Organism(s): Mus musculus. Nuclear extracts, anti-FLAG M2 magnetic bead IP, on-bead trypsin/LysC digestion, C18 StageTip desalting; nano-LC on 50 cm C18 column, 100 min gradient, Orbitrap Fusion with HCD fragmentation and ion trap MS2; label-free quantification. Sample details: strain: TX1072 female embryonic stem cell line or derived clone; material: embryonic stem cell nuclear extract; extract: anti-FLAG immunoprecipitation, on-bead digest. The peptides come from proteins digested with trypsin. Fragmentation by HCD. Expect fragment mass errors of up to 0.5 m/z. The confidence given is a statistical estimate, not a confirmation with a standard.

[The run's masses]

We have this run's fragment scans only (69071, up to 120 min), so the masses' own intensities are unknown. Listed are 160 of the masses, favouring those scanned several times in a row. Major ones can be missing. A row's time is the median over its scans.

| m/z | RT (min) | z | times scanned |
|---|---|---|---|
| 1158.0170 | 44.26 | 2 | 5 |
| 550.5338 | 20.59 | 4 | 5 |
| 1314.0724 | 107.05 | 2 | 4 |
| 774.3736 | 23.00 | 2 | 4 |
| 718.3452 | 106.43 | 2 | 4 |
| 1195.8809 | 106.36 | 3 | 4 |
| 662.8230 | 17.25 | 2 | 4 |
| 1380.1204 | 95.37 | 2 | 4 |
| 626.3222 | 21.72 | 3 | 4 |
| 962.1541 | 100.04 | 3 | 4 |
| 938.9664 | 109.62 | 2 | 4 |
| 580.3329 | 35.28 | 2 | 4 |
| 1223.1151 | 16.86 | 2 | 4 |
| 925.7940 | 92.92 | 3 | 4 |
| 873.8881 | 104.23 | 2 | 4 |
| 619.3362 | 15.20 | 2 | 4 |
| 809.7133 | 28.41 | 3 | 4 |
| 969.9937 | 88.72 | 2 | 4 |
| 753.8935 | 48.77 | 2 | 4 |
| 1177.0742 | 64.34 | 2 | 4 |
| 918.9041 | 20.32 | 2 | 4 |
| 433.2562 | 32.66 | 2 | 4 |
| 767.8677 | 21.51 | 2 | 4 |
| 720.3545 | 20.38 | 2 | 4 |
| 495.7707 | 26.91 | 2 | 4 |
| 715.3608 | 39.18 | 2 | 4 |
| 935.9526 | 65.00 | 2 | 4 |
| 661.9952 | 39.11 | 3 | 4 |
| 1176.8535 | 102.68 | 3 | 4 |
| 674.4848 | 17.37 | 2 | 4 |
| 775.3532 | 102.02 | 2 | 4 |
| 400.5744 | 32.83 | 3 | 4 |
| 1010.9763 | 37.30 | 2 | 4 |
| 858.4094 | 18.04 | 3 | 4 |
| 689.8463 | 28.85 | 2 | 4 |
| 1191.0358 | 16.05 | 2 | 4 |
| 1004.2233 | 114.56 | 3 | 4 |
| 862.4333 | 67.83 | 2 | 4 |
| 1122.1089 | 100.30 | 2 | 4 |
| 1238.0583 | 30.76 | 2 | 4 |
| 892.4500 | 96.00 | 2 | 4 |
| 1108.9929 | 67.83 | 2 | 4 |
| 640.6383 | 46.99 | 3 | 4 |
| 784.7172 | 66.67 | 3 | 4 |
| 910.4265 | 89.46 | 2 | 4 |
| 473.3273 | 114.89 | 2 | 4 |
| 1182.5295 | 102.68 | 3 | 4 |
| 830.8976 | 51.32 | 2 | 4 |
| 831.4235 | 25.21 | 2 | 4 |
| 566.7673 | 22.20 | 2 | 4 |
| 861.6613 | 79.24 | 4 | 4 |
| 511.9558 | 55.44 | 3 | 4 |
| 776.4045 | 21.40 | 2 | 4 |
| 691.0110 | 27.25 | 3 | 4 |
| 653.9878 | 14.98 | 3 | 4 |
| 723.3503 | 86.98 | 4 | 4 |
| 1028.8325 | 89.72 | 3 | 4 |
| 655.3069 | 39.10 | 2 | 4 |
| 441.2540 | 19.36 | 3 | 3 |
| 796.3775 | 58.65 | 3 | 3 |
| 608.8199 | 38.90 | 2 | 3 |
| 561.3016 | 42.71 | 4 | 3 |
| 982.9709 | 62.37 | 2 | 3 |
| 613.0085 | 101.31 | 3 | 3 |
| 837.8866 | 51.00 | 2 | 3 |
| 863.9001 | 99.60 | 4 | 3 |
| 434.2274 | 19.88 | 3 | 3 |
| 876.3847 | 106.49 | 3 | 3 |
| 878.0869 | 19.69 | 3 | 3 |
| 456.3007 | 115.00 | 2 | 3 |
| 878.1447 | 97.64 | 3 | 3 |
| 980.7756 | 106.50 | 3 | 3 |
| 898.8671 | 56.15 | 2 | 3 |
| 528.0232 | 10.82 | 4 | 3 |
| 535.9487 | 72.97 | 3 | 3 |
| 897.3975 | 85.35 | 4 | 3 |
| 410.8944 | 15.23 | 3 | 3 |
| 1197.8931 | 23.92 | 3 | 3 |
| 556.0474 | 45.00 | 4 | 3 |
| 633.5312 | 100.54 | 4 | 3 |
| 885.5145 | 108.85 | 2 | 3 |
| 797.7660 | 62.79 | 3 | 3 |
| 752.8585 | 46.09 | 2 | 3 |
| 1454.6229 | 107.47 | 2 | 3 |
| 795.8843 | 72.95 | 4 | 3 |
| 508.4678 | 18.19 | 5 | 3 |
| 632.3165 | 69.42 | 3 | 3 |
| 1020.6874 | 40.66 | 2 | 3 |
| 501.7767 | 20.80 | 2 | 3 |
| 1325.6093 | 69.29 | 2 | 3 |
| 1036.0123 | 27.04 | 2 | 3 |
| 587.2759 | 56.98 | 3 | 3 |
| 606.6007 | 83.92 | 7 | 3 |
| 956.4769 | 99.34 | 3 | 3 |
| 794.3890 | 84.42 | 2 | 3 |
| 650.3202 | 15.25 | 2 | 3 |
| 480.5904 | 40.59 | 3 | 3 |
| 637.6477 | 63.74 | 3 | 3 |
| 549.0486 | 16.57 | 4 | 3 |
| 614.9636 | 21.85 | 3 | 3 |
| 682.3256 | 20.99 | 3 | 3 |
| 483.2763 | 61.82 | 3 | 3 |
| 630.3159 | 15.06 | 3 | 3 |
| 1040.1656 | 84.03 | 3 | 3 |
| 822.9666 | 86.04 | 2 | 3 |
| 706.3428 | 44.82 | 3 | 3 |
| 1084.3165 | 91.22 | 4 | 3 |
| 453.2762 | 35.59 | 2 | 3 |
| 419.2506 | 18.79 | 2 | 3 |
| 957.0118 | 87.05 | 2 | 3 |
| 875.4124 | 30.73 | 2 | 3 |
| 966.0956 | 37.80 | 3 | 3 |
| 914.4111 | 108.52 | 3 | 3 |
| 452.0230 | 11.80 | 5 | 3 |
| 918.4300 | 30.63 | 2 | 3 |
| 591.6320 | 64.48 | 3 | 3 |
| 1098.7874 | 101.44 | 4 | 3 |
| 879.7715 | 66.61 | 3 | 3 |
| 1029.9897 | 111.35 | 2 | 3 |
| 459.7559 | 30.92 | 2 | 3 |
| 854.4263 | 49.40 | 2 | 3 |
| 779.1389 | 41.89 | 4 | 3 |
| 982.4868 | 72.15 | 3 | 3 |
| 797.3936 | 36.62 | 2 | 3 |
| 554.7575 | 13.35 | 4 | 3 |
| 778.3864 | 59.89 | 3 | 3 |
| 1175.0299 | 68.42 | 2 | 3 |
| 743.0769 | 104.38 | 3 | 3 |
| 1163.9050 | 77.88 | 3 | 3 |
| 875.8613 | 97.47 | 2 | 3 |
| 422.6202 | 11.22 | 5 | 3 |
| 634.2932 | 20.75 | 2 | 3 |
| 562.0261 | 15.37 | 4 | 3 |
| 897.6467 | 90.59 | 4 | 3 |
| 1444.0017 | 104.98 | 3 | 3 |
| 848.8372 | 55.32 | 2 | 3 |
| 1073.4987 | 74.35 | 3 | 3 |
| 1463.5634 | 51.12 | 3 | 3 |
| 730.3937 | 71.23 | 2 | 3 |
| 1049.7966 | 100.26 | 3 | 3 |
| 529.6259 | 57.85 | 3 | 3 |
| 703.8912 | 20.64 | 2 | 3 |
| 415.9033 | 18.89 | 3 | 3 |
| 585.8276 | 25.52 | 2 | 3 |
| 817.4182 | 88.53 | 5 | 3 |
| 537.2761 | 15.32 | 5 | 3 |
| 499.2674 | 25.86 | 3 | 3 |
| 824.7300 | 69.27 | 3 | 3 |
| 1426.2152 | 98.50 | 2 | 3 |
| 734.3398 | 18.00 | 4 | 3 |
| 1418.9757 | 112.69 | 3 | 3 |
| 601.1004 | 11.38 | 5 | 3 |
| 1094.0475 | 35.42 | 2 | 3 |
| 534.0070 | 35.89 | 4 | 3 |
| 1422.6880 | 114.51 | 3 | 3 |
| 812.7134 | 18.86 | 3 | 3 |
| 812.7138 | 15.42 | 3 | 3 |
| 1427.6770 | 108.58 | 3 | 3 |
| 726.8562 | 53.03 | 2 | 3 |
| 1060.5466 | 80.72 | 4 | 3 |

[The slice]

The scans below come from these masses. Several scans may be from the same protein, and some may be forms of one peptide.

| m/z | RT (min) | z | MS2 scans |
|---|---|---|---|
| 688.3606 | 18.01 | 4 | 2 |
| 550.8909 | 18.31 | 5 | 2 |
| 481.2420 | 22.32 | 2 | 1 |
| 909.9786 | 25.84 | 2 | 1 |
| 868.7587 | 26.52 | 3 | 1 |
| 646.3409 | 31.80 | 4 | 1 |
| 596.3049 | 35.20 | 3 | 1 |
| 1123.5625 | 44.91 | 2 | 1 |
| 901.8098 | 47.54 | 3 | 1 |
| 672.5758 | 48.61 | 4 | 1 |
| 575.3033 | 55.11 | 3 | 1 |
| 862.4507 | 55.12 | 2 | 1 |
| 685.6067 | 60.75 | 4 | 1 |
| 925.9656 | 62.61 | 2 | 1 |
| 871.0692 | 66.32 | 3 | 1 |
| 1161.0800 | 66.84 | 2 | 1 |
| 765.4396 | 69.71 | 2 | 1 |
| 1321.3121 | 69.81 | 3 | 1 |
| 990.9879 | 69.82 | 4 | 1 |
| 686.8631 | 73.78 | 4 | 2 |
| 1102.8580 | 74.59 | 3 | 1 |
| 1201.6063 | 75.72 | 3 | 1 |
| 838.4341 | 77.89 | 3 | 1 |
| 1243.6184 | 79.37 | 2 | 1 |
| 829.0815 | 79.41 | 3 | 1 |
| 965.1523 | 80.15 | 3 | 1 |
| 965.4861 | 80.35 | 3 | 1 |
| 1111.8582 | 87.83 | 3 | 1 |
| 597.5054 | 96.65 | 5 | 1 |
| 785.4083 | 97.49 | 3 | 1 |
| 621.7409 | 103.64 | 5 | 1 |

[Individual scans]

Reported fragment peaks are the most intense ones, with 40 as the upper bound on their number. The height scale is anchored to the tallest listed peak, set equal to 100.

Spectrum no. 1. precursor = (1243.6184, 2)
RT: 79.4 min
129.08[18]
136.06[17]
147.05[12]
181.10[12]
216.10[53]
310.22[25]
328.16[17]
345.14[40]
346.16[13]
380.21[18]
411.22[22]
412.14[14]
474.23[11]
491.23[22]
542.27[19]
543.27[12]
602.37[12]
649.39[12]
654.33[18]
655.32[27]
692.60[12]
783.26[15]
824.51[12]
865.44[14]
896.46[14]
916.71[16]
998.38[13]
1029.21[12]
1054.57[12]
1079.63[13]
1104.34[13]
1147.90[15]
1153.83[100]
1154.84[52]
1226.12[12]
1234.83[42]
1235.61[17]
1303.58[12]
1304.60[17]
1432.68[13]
Ion assignments:
m/z 147.05: y1
m/z 310.22: y2
m/z 411.22: y3
m/z 542.27: y4
m/z 655.32: y5
m/z 783.26: y6
m/z 896.46: y7
m/z 1303.58: y10
m/z 916.71: y15^2+
m/z 491.23: b4
m/z 654.33: b5
m/z 1054.57: b9
m/z 649.39: b11^2+
m/z 129.08: y1-H2O
m/z 345.14: b3-H2O
m/z 474.23: b4-NH3
m/z 1432.68: a12
m/z 136.06: imm Y
Proposed peptides:
1. FSQQYSTIVKDYELQLMTYK isolated at M+1 (prob. 85%)

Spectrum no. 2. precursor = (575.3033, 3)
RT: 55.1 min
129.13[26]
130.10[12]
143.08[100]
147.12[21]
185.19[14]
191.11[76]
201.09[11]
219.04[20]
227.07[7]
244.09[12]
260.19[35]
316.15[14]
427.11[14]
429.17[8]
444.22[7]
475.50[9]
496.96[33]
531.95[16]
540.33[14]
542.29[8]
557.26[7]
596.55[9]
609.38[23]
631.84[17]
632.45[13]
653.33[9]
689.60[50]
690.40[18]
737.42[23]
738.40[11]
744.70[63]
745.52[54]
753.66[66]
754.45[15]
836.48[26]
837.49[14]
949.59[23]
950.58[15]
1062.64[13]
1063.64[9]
Ion assignments:
m/z 147.12: y1
m/z 260.19: y2
m/z 609.38: y5
m/z 737.42: y6
m/z 836.48: y7
m/z 949.59: y8
m/z 475.50: y8^2+
m/z 1062.64: y9
m/z 531.95: y9^2+
m/z 596.55: y10^2+
m/z 631.84: y11^2+
m/z 689.60: y12^2+
m/z 753.66: y13^2+
m/z 219.04: b2
m/z 129.13: y1-H2O
m/z 201.09: b2-H2O
m/z 444.22: b4-H2O
m/z 191.11: a2
m/z 738.40: y6 isotope
m/z 837.49: y7 isotope
m/z 950.58: y8 isotope
m/z 1063.64: y9 isotope
Proposed peptides:
1. SMQDAELLVKGYEIK (prob. 99%)

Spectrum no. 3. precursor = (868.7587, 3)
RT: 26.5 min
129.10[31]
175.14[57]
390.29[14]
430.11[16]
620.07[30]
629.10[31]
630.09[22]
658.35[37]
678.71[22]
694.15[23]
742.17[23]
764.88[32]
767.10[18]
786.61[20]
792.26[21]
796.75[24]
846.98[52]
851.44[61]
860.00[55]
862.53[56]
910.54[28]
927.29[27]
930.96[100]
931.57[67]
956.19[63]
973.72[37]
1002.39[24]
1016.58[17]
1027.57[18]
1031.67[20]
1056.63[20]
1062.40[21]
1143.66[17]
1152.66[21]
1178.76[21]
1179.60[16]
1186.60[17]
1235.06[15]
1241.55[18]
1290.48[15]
Ion assignments: nothing assigned
Proposed peptides: none found

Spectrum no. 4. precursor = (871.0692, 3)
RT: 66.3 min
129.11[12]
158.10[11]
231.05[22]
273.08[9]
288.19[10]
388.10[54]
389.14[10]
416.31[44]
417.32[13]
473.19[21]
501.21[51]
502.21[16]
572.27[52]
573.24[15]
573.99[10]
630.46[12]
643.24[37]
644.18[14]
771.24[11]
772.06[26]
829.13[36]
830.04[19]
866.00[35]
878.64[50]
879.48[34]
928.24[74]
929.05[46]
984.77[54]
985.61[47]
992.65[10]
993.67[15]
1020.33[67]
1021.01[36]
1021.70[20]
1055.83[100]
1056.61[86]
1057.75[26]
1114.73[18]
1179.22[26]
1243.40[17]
Ion assignments: nothing assigned
Proposed peptides: none found

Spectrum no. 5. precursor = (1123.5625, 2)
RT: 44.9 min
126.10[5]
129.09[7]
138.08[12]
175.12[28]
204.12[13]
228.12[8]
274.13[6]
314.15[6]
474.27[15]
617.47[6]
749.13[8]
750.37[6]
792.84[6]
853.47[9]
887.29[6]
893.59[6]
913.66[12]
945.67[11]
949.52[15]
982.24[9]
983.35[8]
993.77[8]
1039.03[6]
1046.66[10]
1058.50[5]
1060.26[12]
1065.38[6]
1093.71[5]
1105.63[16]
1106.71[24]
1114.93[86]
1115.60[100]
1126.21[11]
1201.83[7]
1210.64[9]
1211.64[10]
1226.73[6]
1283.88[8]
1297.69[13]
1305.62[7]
Ion assignments:
m/z 175.12: y1
m/z 474.27: y4
m/z 750.37: y6
m/z 949.52: y8
m/z 1305.62: y11
m/z 228.12: b2
m/z 1297.69: b11
m/z 749.13: b13^2+
m/z 1114.93: prec-H2O^2+
Proposed peptides:
1. VQVQSNRENLEQAFEVAER (prob. 90%)

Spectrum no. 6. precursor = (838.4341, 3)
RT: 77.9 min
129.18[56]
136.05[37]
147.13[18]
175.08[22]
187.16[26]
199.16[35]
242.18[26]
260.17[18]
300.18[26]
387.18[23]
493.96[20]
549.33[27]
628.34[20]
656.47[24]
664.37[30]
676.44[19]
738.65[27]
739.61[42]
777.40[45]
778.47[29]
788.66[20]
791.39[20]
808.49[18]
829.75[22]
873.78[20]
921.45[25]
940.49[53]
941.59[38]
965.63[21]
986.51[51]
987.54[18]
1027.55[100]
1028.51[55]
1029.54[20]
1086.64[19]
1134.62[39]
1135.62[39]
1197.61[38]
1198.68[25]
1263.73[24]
Ion assignments:
m/z 147.13: y1
m/z 260.17: y2
m/z 549.33: y5
m/z 664.37: y6
m/z 777.40: y7
m/z 940.49: y8
m/z 1027.55: y9
m/z 1197.61: y11
m/z 242.18: b2
m/z 656.47: b6
m/z 1086.64: b10
m/z 129.18: y1-H2O
m/z 628.34: a6
m/z 136.05: imm Y
m/z 778.47: y7 isotope
m/z 941.59: y8 isotope
m/z 1028.51: y9 isotope
m/z 1198.68: y11 isotope
Proposed peptides:
1. LKEATISTLETEGISYLDSSDIK (prob. 99%)

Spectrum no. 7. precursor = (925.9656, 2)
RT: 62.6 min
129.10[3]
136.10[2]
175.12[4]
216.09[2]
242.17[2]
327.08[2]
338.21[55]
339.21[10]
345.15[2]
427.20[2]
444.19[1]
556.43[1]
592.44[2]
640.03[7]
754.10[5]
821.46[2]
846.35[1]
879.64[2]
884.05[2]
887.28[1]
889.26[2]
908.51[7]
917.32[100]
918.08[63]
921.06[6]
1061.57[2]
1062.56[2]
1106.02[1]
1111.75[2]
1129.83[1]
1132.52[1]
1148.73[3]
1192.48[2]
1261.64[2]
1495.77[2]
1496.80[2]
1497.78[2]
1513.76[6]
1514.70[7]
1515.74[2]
Ion assignments:
m/z 175.12: y1
m/z 338.21: y2
m/z 821.46: y6
m/z 640.03: y10^2+
m/z 754.10: y12^2+
m/z 216.09: b2
m/z 345.15: b3
m/z 444.19: b4
m/z 1513.76: b13
m/z 1061.57: y8-NH3
m/z 1261.64: y10-NH3
m/z 427.20: b4-NH3
m/z 1495.77: b13-H2O
m/z 917.32: prec-H2O^2+
m/z 136.10: imm Y
m/z 1062.56: y8-NH3 isotope
Proposed peptides:
1. QSEVESIQEVLRDYR (prob. 99%)

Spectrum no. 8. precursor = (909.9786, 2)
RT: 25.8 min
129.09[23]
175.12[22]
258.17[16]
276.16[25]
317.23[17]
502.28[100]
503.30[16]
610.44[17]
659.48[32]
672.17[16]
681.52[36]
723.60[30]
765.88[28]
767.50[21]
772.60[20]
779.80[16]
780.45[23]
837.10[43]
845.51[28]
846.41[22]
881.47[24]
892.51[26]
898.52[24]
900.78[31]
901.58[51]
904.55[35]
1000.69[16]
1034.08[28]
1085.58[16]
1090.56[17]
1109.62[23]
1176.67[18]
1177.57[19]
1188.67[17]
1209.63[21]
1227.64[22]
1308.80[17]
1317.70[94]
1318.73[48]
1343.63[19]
Ion assignments:
m/z 276.16: y2
m/z 502.28: y4
m/z 881.47: y7
m/z 1209.63: y10
m/z 1308.80: y11
m/z 723.60: y12^2+
m/z 610.44: b5
m/z 1188.67: b10
m/z 1317.70: b11
m/z 659.48: b11^2+
m/z 772.60: b13^2+
m/z 129.09: y1-H2O
m/z 258.17: y2-H2O
m/z 900.78: prec-H2O^2+
m/z 503.30: y4 isotope
m/z 1318.73: b11 isotope
Proposed peptides:
1. FLIHVGRDHLEPEEK (prob. 99%)

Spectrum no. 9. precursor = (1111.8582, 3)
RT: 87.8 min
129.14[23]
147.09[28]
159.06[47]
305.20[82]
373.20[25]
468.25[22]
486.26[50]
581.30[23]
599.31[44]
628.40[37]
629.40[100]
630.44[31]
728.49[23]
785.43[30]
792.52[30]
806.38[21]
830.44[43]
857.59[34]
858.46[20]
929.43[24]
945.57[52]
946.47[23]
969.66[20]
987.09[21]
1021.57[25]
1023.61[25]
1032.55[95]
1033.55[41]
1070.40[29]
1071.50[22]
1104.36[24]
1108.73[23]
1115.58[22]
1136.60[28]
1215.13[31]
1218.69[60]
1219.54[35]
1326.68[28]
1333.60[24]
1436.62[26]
Ion assignments:
m/z 147.09: y1
m/z 305.20: y3
m/z 629.40: y6
m/z 830.44: y8
m/z 945.57: y9
m/z 1032.55: y10
m/z 1333.60: y12
m/z 1436.62: y13
m/z 373.20: b4
m/z 486.26: b5
m/z 599.31: b6
m/z 785.43: b7
m/z 1326.68: b12
m/z 728.49: b13^2+
m/z 857.59: b15^2+
m/z 129.14: y1-H2O
m/z 468.25: b5-H2O
m/z 581.30: b6-H2O
m/z 1218.69: y22^2+ or y11
m/z 159.06: imm W
m/z 630.44: y6 isotope
m/z 946.47: y9 isotope
m/z 1033.55: y10 isotope
Proposed peptides:
1. ATAELIWLNGKEEEELACDWSDSNPNISAK (prob. 99%)

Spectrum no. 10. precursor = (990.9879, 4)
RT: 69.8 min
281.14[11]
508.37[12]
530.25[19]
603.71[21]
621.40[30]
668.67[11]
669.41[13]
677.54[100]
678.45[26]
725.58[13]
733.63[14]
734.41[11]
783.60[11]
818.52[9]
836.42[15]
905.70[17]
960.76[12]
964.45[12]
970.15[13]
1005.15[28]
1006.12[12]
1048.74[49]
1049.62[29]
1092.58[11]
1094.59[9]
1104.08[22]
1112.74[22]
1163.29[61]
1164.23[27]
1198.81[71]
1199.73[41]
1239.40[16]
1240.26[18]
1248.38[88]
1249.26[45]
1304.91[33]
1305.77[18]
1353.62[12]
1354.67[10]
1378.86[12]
Ion assignments:
m/z 530.25: y4
m/z 905.70: y15^2+
m/z 1005.15: y17^2+
m/z 1048.74: y18^2+
m/z 1112.74: y19^2+
m/z 1163.29: y20^2+
m/z 1198.81: y21^2+
m/z 1248.38: y22^2+
m/z 1304.91: y23^2+
m/z 508.37: b4
m/z 621.40: b5
m/z 836.42: b7
m/z 964.45: b8
m/z 1092.58: b9
m/z 603.71: b10^2+
m/z 1353.62: b11
m/z 677.54: b11^2+
m/z 783.60: b13^2+
m/z 960.76: b25^3+
m/z 1354.67: b11 isotope
Proposed peptides:
1. HQELLSQQQNFIVATQSAQSFLDQHSHNLTPEER (prob. 90%)

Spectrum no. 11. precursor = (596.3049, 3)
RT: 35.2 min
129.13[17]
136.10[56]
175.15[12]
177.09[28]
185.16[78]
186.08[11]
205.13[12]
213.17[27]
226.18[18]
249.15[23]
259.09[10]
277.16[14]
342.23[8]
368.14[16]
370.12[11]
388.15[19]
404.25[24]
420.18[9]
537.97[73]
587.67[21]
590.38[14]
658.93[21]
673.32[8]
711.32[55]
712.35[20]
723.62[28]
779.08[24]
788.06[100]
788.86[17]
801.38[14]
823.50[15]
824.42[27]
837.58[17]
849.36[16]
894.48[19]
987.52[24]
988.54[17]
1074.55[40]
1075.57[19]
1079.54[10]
Ion assignments:
m/z 175.15: y1
m/z 404.25: y4
m/z 849.36: y8
m/z 1074.55: y10
m/z 537.97: y10^2+
m/z 658.93: y12^2+
m/z 723.62: y13^2+
m/z 788.06: y14^2+
m/z 837.58: y15^2+
m/z 213.17: b2
m/z 342.23: b3
m/z 259.09: y2-NH3
m/z 779.08: y14-H2O^2+
m/z 185.16: a2
m/z 1075.57: y10 isotope
Proposed peptides:
1. LVEEELPKMQADAGTR (prob. 99%)

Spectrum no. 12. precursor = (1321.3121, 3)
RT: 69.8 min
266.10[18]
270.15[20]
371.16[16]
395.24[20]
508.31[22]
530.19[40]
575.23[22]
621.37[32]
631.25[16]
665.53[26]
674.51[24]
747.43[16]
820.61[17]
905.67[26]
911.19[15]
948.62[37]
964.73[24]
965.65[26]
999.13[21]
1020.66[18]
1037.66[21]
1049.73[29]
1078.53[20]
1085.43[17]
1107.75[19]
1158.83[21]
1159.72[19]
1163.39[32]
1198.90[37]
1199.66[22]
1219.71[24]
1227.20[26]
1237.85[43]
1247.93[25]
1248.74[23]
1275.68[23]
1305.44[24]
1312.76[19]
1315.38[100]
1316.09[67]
Ion assignments:
m/z 530.19: y4
m/z 631.25: y5
m/z 1219.71: y10
m/z 674.51: y11^2+
m/z 905.67: y15^2+
m/z 1163.39: y20^2+
m/z 1198.90: y21^2+
m/z 1085.43: y28^3+
m/z 1275.68: y33^3+
m/z 266.10: b2
m/z 395.24: b3
m/z 508.31: b4
m/z 621.37: b5
m/z 964.73: b8
m/z 1315.38: prec-H2O^3+
Proposed peptides:
1. HQELLSQQQNFIVATQSAQSFLDQHSHNLTPEER isolated at M+1 (prob. 65%)
2. HQELLSQQQNFIVATQSAQ[+0.9840]SFLDQHSHNLTPEER (prob. 5%)

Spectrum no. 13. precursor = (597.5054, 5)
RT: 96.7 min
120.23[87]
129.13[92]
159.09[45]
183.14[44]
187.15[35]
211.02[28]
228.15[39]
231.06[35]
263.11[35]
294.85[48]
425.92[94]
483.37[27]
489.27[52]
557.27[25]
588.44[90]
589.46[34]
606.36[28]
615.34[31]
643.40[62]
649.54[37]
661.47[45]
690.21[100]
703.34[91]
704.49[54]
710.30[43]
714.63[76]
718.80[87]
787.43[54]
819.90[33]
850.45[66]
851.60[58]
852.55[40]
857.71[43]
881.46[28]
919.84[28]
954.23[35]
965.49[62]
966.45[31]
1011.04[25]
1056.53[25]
Ion assignments:
m/z 489.27: y3
m/z 588.44: y4
m/z 294.85: y4^2+
m/z 703.34: y5
m/z 850.45: y6
m/z 425.92: y6^2+
m/z 965.49: y7
m/z 483.37: y7^2+
m/z 649.54: y10^2+
m/z 787.43: y12^2+
m/z 819.90: y19^3+
m/z 857.71: y20^3+
m/z 881.46: y21^3+
m/z 919.84: y22^3+
m/z 228.15: b2
m/z 129.13: y1-H2O
m/z 211.02: b2-NH3
m/z 557.27: y8^2+ or b14-H2O^3+
m/z 120.23: imm F
m/z 159.09: imm W
m/z 589.46: y4 isotope
m/z 704.49: y5 isotope
m/z 966.45: y7 isotope
Proposed peptides:
1. LNDALDRLEELKEFANFDFDVWRK (prob. 99%)

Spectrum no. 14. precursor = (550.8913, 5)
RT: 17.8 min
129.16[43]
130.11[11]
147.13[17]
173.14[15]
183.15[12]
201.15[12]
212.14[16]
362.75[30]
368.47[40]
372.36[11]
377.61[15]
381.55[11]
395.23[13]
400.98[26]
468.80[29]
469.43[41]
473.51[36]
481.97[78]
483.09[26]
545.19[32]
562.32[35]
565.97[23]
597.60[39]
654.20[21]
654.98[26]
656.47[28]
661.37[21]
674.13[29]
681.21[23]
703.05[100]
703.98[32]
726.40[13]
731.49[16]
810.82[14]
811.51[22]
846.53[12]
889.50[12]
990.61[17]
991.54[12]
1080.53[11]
Ion assignments:
m/z 147.13: y1
m/z 1080.53: y8
m/z 703.05: y11^2+
m/z 810.82: y13^2+
m/z 846.53: y14^2+
m/z 565.97: b10^2+
m/z 674.13: b12^2+
m/z 129.16: y1-H2O
m/z 481.97: b8^2+ or b13^3+
Proposed peptides:
1. KVAEQLRHPASEPNLDLERYQEK (prob. 90%)

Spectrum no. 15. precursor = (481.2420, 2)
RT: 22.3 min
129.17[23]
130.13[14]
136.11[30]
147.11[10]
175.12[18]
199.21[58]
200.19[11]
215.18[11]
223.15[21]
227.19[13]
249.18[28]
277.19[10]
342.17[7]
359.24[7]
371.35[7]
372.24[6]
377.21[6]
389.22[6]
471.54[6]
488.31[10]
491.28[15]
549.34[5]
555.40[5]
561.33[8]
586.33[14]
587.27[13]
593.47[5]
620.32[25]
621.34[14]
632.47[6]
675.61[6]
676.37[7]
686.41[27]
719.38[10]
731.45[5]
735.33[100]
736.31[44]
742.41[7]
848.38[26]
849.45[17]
Ion assignments:
m/z 175.12: y1
m/z 377.21: y3
m/z 491.28: y4
m/z 620.32: y5
m/z 735.33: y6
m/z 848.38: y7
m/z 227.19: b2
m/z 342.17: b3
m/z 199.21: a2
m/z 736.31: y6 isotope
m/z 849.45: y7 isotope
Proposed peptides:
1. LLDENMAR (prob. 99%)

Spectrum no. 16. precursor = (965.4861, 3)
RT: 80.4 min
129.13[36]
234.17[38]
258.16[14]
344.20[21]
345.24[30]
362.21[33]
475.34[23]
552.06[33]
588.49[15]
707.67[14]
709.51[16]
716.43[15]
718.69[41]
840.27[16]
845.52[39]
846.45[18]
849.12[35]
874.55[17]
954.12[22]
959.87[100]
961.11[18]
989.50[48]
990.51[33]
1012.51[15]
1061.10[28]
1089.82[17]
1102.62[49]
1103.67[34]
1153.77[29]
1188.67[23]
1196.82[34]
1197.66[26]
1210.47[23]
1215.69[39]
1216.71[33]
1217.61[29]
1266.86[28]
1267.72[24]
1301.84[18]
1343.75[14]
Ion assignments:
m/z 234.17: y2
m/z 362.21: y3
m/z 475.34: y4
m/z 588.49: y5
m/z 716.43: y6
m/z 845.52: y7
m/z 1217.61: y10
m/z 718.69: y12^2+
m/z 840.27: y14^2+
m/z 874.55: b8
m/z 989.50: b9
m/z 1215.69: b11
m/z 1343.75: b12
m/z 1089.82: b19^2+
m/z 1153.77: b20^2+
m/z 1210.47: b21^2+
m/z 1266.86: b22^2+
m/z 129.13: y1-H2O
m/z 344.20: y3-H2O
m/z 345.24: y3-NH3
m/z 709.51: y12-H2O^2+
m/z 258.16: b3-H2O
m/z 552.06: b10^2+ or y9^2+
m/z 1102.62: y9 or b10
m/z 846.45: y7 isotope
m/z 990.51: b9 isotope
m/z 1216.71: b11 isotope
Proposed peptides:
1. STSLSRLEDLLQDSMDEKEQLIQSK isolated at M+1 (prob. 85%)

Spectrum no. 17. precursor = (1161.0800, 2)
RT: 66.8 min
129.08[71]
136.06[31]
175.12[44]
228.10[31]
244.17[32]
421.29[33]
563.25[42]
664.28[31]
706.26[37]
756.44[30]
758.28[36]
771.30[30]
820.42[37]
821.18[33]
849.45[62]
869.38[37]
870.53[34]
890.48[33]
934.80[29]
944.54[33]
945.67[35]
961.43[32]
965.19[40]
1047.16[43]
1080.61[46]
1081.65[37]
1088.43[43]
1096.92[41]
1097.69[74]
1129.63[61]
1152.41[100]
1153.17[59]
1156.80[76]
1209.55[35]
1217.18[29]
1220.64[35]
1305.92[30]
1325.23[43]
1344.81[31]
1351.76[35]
Ion assignments:
m/z 175.12: y1
m/z 421.29: y3
m/z 664.28: y5
m/z 849.45: y7
m/z 1220.64: y10
m/z 1351.76: y11
m/z 965.19: y16^2+
m/z 756.44: b6
m/z 869.38: b7
m/z 1152.41: prec-H2O^2+
m/z 136.06: imm Y
Proposed peptides:
1. KTYFSELTMELEGKQDVFR (prob. 99%)

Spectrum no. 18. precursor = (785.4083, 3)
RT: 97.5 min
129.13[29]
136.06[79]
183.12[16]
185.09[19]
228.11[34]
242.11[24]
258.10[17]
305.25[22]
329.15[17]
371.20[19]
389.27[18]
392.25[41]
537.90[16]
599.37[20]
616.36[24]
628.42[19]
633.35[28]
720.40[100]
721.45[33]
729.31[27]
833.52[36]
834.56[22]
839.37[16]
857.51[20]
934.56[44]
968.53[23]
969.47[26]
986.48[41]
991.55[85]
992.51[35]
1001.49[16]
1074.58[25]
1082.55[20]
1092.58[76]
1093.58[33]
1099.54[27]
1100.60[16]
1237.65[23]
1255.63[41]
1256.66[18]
Ion assignments:
m/z 305.25: y3
m/z 392.25: y4
m/z 633.35: y6
m/z 720.40: y7
m/z 833.52: y8
m/z 934.56: y9
m/z 991.55: y10
m/z 1092.58: y11
m/z 1255.63: y12
m/z 628.42: y12^2+
m/z 228.11: b2
m/z 329.15: b3
m/z 729.31: b7
m/z 857.51: b8
m/z 986.48: b9
m/z 1099.54: b10
m/z 129.13: y1-H2O
m/z 1074.58: y11-H2O
m/z 537.90: y11-H2O^2+
m/z 1237.65: y12-H2O
m/z 839.37: b8-H2O
m/z 968.53: b9-H2O
m/z 969.47: b9-NH3
m/z 1082.55: b10-NH3
m/z 616.36: b6 or y6-NH3
m/z 136.06: imm Y
m/z 721.45: y7 isotope
m/z 834.56: y8 isotope
m/z 992.51: y10 isotope
m/z 1093.58: y11 isotope
m/z 1100.60: b10 isotope
m/z 1256.66: y12 isotope
Proposed peptides:
1. LNTSEALQELYTGTISQISSAK (prob. 99%)

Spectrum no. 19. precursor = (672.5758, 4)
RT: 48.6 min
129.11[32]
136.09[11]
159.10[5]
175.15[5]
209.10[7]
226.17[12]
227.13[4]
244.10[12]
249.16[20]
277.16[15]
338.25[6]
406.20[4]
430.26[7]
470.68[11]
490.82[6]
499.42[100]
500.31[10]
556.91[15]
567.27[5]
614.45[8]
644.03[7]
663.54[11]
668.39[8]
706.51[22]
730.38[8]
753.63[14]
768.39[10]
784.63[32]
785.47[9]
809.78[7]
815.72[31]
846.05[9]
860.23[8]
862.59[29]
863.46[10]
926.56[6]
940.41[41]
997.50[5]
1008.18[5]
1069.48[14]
Ion assignments:
m/z 175.15: y1
m/z 997.50: y7
m/z 499.42: y7^2+
m/z 556.91: y8^2+
m/z 614.45: y9^2+
m/z 706.51: y11^2+
m/z 784.63: y13^2+
m/z 862.59: y15^2+
m/z 926.56: y16^2+
m/z 1008.18: y17^2+
m/z 753.63: y19^3+
m/z 815.72: y20^3+
m/z 244.10: b2
m/z 430.26: b3
m/z 846.05: b15^2+
m/z 226.17: b2-H2O
m/z 668.39: prec-H2O^4+
m/z 136.09: imm Y
m/z 159.10: imm W
Proposed peptides:
1. DKWDQYKGVGVALDDPYENYRR (prob. 99%)

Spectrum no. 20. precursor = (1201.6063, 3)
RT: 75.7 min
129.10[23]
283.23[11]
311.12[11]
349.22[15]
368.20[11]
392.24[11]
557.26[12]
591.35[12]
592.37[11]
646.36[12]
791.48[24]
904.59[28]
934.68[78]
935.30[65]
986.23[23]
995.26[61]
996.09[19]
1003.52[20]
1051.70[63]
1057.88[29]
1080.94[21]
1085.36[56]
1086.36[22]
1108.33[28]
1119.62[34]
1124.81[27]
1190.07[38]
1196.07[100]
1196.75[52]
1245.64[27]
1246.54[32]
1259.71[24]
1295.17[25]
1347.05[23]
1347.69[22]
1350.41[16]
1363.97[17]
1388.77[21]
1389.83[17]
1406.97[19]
Ion assignments:
m/z 349.22: y3
m/z 591.35: y5
m/z 791.48: y7
m/z 904.59: y8
m/z 1003.52: y9
m/z 1259.71: y11
m/z 1388.77: y12
m/z 1295.17: y24^2+
m/z 995.26: b20^2+
m/z 1051.70: b21^2+
m/z 1108.33: b22^2+
m/z 1350.41: b26^2+
m/z 1119.62: b32^3+
m/z 129.10: y1-H2O
m/z 986.23: b20-H2O^2+
m/z 1406.97: y26^2+ or b27^2+
m/z 1389.83: y12 isotope
Proposed peptides:
1. NTQGTTTSSHTSASADIEKAILEQQVLAEELTTK (prob. 90%)

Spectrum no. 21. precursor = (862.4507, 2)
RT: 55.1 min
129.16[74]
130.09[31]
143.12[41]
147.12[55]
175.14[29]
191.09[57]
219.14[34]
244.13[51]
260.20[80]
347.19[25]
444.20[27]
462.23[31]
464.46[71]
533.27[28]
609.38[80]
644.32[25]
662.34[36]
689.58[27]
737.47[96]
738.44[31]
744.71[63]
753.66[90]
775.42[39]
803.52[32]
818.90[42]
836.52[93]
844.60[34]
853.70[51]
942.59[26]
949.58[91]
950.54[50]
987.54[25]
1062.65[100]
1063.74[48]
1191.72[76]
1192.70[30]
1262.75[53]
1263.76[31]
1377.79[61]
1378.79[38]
Same neutral mass as scan 2, in a different charge state and at about the same time. Shared peaks include that scan's y2, y5, y6, y7, y8, y9, y12^2+ and y13^2+.
Ion assignments:
m/z 147.12: y1
m/z 260.20: y2
m/z 609.38: y5
m/z 737.47: y6
m/z 836.52: y7
m/z 949.58: y8
m/z 1062.65: y9
m/z 1191.72: y10
m/z 1262.75: y11
m/z 1377.79: y12
m/z 689.58: y12^2+
m/z 753.66: y13^2+
m/z 818.90: y14^2+
m/z 219.14: b2
m/z 347.19: b3
m/z 462.23: b4
m/z 533.27: b5
m/z 662.34: b6
m/z 775.42: b7
m/z 987.54: b9
m/z 129.16: y1-H2O
m/z 444.20: b4-H2O
m/z 644.32: b6-H2O
m/z 191.09: a2
m/z 853.70: prec-H2O^2+
m/z 738.44: y6 isotope
m/z 950.54: y8 isotope
m/z 1063.74: y9 isotope
m/z 1192.70: y10 isotope
m/z 1263.76: y11 isotope
m/z 1378.79: y12 isotope
Proposed peptides:
1. SMQDAELLVKGYEIK (prob. 99%)

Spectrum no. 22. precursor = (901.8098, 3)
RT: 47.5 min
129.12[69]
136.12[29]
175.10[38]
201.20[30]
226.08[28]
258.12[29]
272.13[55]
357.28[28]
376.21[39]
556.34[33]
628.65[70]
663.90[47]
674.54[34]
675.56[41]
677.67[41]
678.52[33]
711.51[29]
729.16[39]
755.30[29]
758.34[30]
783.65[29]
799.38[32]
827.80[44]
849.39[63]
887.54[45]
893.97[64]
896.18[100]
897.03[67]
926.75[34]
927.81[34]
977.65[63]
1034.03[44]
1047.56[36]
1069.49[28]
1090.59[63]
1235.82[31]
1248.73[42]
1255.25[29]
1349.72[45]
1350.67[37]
Ion assignments:
m/z 849.39: y7
m/z 977.65: y8
m/z 1090.59: y9
m/z 1248.73: y11
m/z 1349.72: y12
m/z 675.56: y12^2+
m/z 258.12: b2
m/z 357.28: b3
m/z 556.34: b5
m/z 926.75: b8
m/z 628.65: b11^2+
m/z 927.81: b17^2+
m/z 1235.82: b22^2+
m/z 129.12: y1-H2O
m/z 896.18: prec-H2O^3+
m/z 1350.67: y12 isotope
Proposed peptides:
1. TRVAQKELEEAVTSALQQETEKSK (prob. 90%)

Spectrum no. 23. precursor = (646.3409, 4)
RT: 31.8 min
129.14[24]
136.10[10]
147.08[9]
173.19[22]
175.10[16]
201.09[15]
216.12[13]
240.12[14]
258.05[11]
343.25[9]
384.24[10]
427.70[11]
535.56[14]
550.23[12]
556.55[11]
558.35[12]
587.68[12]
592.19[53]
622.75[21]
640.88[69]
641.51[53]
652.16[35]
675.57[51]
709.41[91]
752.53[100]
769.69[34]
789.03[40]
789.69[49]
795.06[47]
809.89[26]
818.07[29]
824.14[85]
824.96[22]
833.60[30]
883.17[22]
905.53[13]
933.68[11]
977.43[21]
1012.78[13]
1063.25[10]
Ion assignments:
m/z 175.10: y1
m/z 640.88: y11^2+
m/z 427.70: y11^3+
m/z 769.69: y13^2+
m/z 833.60: y14^2+
m/z 883.17: y15^2+
m/z 933.68: y16^2+
m/z 622.75: y16^3+
m/z 977.43: y17^2+
m/z 1012.78: y18^2+
m/z 675.57: y18^3+
m/z 1063.25: y19^2+
m/z 709.41: y19^3+
m/z 795.06: y21^3+
m/z 824.14: y22^3+
m/z 201.09: b2
m/z 587.68: b11^2+
m/z 173.19: a2
m/z 384.24: y6^2+ or y3-NH3
m/z 652.16: b12^2+ or y17^3+
Proposed peptides:
1. LSQETASTVQKEPLSSEIPRPER (prob. 99%)

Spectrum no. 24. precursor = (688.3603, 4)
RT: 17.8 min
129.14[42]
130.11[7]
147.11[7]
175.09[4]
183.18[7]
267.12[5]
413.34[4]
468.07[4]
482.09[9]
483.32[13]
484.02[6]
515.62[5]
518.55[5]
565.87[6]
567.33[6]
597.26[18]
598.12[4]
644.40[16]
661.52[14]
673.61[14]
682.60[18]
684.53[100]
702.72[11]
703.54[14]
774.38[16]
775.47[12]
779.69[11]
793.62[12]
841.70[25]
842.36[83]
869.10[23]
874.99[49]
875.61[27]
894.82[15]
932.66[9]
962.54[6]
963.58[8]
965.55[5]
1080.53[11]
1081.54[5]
The same neutral mass as scan 14, in a different charge state and at about the same time. Shared peaks include that scan's b10^2+, y1, y8 and y11^2+.
Ion assignments:
m/z 147.11: y1
m/z 567.33: y4
m/z 965.55: y7
m/z 483.32: y7^2+
m/z 1080.53: y8
m/z 702.72: y11^2+
m/z 894.82: y15^2+
m/z 963.58: y16^2+
m/z 874.99: y22^3+
m/z 413.34: b7^2+
m/z 962.54: b8
m/z 565.87: b10^2+
m/z 779.69: b14^2+
m/z 129.14: y1-H2O
m/z 482.09: b8^2+ or b13^3+
m/z 597.26: y15^3+ or y9^2+
m/z 869.10: b22^3+ or y22-H2O^3+
m/z 1081.54: y8 isotope
Proposed peptides:
1. KVAEQLRHPASEPNLDLERYQEK (prob. 99%)

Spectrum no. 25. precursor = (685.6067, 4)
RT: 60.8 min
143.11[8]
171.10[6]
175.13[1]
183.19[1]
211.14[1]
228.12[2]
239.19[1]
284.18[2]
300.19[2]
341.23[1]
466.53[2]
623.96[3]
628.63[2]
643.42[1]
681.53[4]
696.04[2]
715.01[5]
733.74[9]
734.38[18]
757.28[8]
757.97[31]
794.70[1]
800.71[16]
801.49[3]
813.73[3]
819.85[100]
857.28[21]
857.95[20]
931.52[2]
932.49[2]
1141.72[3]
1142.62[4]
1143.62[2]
Ion assignments:
m/z 757.28: y13^2+
m/z 623.96: y16^3+
m/z 715.01: y19^3+
m/z 800.71: y22^3+
m/z 819.85: y23^3+
m/z 857.28: y24^3+
m/z 171.10: b2
m/z 284.18: b3
m/z 341.23: b4
m/z 143.11: a2
m/z 733.74: y20^3+ or b16-H2O^2+
Proposed peptides:
1. GLLGEAGGSEAREGAEQLRAELLQER (prob. 90%)

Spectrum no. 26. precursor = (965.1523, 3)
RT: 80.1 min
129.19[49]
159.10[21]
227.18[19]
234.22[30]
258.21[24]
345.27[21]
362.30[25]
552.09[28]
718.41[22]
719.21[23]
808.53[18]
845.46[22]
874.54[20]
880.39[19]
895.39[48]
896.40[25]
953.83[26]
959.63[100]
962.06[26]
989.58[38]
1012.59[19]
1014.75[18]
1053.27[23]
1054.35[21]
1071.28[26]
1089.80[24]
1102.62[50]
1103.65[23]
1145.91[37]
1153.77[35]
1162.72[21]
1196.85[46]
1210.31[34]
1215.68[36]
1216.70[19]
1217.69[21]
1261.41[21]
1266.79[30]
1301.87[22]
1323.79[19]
Ion assignments:
m/z 234.22: y2
m/z 362.30: y3
m/z 845.46: y7
m/z 1217.69: y10
m/z 718.41: y12^2+
m/z 874.54: b8
m/z 989.58: b9
m/z 1215.68: b11
m/z 1089.80: b19^2+
m/z 1153.77: b20^2+
m/z 1210.31: b21^2+
m/z 1266.79: b22^2+
m/z 129.19: y1-H2O
m/z 345.27: y3-NH3
m/z 258.21: b3-H2O
m/z 552.09: y9^2+ or b10^2+
m/z 1102.62: y9 or b10
m/z 1216.70: b11 isotope
Proposed peptides:
1. STSLSRLEDLLQDSMDEKEQLIQSK (prob. 99%)

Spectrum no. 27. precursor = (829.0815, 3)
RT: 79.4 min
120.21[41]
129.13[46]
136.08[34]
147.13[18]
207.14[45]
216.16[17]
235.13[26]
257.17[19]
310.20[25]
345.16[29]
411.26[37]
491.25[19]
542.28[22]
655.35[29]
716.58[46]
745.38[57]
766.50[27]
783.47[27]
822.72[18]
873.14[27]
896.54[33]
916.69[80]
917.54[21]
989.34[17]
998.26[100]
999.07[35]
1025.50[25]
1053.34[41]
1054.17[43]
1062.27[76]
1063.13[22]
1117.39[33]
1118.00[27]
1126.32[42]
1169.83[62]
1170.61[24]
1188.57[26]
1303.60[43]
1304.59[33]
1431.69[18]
Ion assignments:
m/z 147.13: y1
m/z 310.20: y2
m/z 411.26: y3
m/z 542.28: y4
m/z 655.35: y5
m/z 783.47: y6
m/z 896.54: y7
m/z 1025.50: y8
m/z 1188.57: y9
m/z 1303.60: y10
m/z 1431.69: y11
m/z 716.58: y11^2+
m/z 822.72: y13^2+
m/z 873.14: y14^2+
m/z 916.69: y15^2+
m/z 998.26: y16^2+
m/z 1062.27: y17^2+
m/z 1126.32: y18^2+
m/z 1169.83: y19^2+
m/z 235.13: b2
m/z 491.25: b4
m/z 129.13: y1-H2O
m/z 345.16: b3-H2O
m/z 207.14: a2
m/z 120.21: imm F
m/z 136.08: imm Y
m/z 1304.59: y10 isotope
Proposed peptides:
1. FSQQYSTIVKDYELQLMTYK (prob. 99%)

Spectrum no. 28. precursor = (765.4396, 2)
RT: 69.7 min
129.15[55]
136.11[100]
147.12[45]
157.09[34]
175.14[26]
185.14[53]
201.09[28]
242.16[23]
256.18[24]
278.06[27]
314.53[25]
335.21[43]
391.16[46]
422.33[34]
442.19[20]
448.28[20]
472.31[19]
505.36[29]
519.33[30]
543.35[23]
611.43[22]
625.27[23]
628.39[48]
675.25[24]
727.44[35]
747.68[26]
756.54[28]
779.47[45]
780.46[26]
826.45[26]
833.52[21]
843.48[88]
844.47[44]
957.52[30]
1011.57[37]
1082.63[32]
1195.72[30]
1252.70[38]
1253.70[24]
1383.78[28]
Ion assignments:
m/z 147.12: y1
m/z 278.06: y2
m/z 335.21: y3
m/z 448.28: y4
m/z 519.33: y5
m/z 201.09: b2
m/z 1011.57: b9
m/z 1082.63: b10
m/z 1195.72: b11
m/z 1252.70: b12
m/z 1383.78: b13
m/z 129.15: y1-H2O
m/z 472.31: y9-H2O^2+
m/z 756.54: prec-H2O^2+
m/z 1253.70: b12 isotope
Proposed peptides:
1. LSVLRAELEALGMK (prob. 99%)

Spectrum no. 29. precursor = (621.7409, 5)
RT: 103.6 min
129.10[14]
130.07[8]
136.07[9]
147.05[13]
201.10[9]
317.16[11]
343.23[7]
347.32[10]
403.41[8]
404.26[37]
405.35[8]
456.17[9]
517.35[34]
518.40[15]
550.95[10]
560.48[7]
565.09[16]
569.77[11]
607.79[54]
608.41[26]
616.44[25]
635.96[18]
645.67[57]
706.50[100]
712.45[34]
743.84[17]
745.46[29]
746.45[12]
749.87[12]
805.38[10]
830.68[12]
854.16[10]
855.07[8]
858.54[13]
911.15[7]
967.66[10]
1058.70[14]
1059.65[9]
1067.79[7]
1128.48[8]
Ion assignments:
m/z 147.05: y1
m/z 317.16: y3
m/z 404.26: y4
m/z 517.35: y5
m/z 616.44: y6
m/z 745.46: y7
m/z 858.54: y8
m/z 1058.70: y10
m/z 608.41: b5
m/z 1128.48: b9
m/z 565.09: b9^2+
m/z 854.16: b14^2+
m/z 569.77: b14^3+
m/z 911.15: b15^2+
m/z 607.79: b15^3+
m/z 967.66: b16^2+
m/z 645.67: b16^3+
m/z 1067.79: b18^2+
m/z 712.45: b18^3+
m/z 749.87: b19^3+
m/z 830.68: b21^3+
m/z 129.10: y1-H2O
m/z 136.07: imm Y
m/z 405.35: y4 isotope
m/z 518.40: y5 isotope
m/z 746.45: y7 isotope
m/z 1059.65: y10 isotope
Proposed peptides:
1. KHINDLYEDLRDGHNLISLLEVLSGIK (prob. 99%)

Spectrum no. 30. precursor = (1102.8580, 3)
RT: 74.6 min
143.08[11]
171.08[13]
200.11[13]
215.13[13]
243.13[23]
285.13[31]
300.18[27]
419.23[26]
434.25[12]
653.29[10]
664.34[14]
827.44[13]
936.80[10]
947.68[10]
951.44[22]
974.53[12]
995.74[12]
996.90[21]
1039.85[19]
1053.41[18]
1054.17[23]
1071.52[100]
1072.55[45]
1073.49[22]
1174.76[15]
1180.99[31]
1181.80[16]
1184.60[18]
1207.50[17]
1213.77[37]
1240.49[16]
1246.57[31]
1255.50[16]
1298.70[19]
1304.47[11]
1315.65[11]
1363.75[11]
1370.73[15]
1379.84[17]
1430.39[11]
Ion assignments:
m/z 434.25: y4
m/z 664.34: y6
m/z 827.44: y7
m/z 974.53: y8
m/z 1071.52: y9
m/z 1184.60: y10
m/z 1255.50: y11
m/z 1370.73: y12
m/z 1430.39: y26^2+
m/z 243.13: b2
m/z 300.18: b3
m/z 1240.49: b23^2+
m/z 215.13: a2
m/z 419.23: a4
m/z 1072.55: y9 isotope
Proposed peptides:
1. IEGFPSQMTSKDASLTNQDALPFYTEGETK isolated at M+1 (prob. 90%)

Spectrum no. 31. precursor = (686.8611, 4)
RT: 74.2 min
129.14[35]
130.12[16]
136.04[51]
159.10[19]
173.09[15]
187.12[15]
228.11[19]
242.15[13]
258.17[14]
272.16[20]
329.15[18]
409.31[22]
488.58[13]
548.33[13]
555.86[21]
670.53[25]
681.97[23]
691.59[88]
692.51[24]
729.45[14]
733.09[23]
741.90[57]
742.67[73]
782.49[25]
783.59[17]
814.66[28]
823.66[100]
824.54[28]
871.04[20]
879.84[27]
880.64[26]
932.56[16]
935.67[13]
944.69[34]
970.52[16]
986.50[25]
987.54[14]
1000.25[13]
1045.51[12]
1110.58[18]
Compared with scan 18, the neutral mass is about 390.21 Da heavier. Recurring here: that scan's b2, b3, b7 and b9. Moved by the same mass, divided by the ion's charge: scan 18's y4 to 782.49 (y7 here), y7 to 1110.58 (y10 here), y12^2+ to 823.66 (y15^2+ here).
Ion assignments:
m/z 272.16: y2
m/z 409.31: y3
m/z 782.49: y7
m/z 1110.58: y10
m/z 555.86: y10^2+
m/z 691.59: y13^2+
m/z 741.90: y14^2+
m/z 823.66: y15^2+
m/z 879.84: y16^2+
m/z 944.69: y17^2+
m/z 228.11: b2
m/z 329.15: b3
m/z 729.45: b7
m/z 986.50: b9
m/z 733.09: y14-H2O^2+
m/z 871.04: y16-H2O^2+
m/z 935.67: y17-H2O^2+
m/z 136.04: imm Y
m/z 987.54: b9 isotope
Proposed peptides:
1. LNTSEALQELYTGTISQISSAKHPR (prob. 99%)

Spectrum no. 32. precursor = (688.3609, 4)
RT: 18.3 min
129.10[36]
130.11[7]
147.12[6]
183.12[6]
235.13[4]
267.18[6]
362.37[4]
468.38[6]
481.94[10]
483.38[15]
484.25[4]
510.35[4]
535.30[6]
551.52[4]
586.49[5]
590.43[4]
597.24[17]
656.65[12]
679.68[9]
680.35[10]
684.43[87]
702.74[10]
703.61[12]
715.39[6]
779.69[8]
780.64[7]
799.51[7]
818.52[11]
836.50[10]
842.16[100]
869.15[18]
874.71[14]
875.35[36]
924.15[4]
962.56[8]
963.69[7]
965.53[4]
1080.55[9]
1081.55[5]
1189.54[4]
Same precursor as scan 24. The peaks in common include scan 24's b8, b14^2+, y1, y7, y7^2+, y8 and y11^2+.
Ion assignments:
m/z 147.12: y1
m/z 362.37: y5^2+
m/z 965.53: y7
m/z 483.38: y7^2+
m/z 1080.55: y8
m/z 702.74: y11^2+
m/z 818.52: y20^3+
m/z 842.16: y21^3+
m/z 962.56: b8
m/z 779.69: b14^2+
m/z 129.10: y1-H2O
m/z 481.94: b8^2+ or b13^3+
m/z 597.24: y15^3+ or y9^2+
m/z 869.15: b22^3+ or y22-H2O^3+
m/z 1081.55: y8 isotope
Proposed peptides:
1. KVAEQLRHPASEPNLDLERYQEK (prob. 99%)

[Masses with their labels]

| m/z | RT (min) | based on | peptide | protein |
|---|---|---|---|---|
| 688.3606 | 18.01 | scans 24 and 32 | KVAEQLRHPASEPNLDLERYQEK | Macf1 |
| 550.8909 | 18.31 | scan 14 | KVAEQLRHPASEPNLDLERYQEK | Macf1 |
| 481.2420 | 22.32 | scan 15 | LLDENMAR | Macf1 |
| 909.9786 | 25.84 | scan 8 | FLIHVGRDHLEPEEK | Hirip3 |
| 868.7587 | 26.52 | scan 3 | unknown | - |
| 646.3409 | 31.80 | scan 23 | LSQETASTVQKEPLSSEIPRPER | Macf1 |
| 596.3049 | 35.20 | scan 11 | LVEEELPKMQADAGTR | Hirip3 |
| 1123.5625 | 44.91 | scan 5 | VQVQSNRENLEQAFEVAER | Macf1 |
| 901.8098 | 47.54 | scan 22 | TRVAQKELEEAVTSALQQETEKSK | Macf1 |
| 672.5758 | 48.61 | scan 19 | DKWDQYKGVGVALDDPYENYRR | Cherp |
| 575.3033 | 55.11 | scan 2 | SMQDAELLVKGYEIK | Macf1 |
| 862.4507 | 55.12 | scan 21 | SMQDAELLVKGYEIK | Macf1 |
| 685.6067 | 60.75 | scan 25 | GLLGEAGGSEAREGAEQLRAELLQER | N4bp3 |
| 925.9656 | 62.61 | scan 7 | QSEVESIQEVLRDYR | Macf1 |
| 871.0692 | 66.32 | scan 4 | unknown | - |
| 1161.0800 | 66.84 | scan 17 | KTYFSELTMELEGKQDVFR | Macf1 |
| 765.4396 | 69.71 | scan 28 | LSVLRAELEALGMK | Hirip3 |
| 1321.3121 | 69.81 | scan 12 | HQELLSQQQNFIVATQSAQSFLDQHSHNLTPEER isolated at M+1 (uncertain) | a variant or close relative of Macf1, if the peptide is right |
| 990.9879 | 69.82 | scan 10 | HQELLSQQQNFIVATQSAQSFLDQHSHNLTPEER | a variant or close relative of Macf1 |
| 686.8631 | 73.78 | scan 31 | LNTSEALQELYTGTISQISSAKHPR | Macf1 |
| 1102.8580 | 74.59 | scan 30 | IEGFPSQMTSKDASLTNQDALPFYTEGETK isolated at M+1 | Macf1 |
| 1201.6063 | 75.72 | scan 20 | NTQGTTTSSHTSASADIEKAILEQQVLAEELTTK | Macf1 |
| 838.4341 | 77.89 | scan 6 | LKEATISTLETEGISYLDSSDIK | Macf1 |
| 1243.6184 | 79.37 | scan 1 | FSQQYSTIVKDYELQLMTYK isolated at M+1 | Macf1 |
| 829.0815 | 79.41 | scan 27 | FSQQYSTIVKDYELQLMTYK | Macf1 |
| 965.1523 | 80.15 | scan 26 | STSLSRLEDLLQDSMDEKEQLIQSK | Macf1 |
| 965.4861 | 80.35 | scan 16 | STSLSRLEDLLQDSMDEKEQLIQSK isolated at M+1 | Macf1 |
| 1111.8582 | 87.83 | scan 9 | ATAELIWLNGKEEEELACDWSDSNPNISAK | Macf1 |
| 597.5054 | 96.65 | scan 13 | LNDALDRLEELKEFANFDFDVWRK | a variant or close relative of Macf1 |
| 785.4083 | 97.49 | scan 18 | LNTSEALQELYTGTISQISSAK | Macf1 |
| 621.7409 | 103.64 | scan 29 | KHINDLYEDLRDGHNLISLLEVLSGIK | Macf1 |

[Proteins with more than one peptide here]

- Scans 1, 2, 5, 6, 7, 9, 10, 13, 14, 15, 16, 17, 18, 20, 21, 22, 23, 24, 26, 27, 29, 30, 31 and 32: 19 peptides of Microtubule-actin cross-linking factor 1, isoforms 1/2/3/4 (Macf1, Q9QXZ0) or of its close relatives. Scan 12 may belong here too.
- Scans 8, 11 and 28: 3 peptides of HIRA-interacting protein 3 (Hirip3, Q8BLH7). These scans cover residues 33-47, 53-68 and 501-514 of its 601 residues.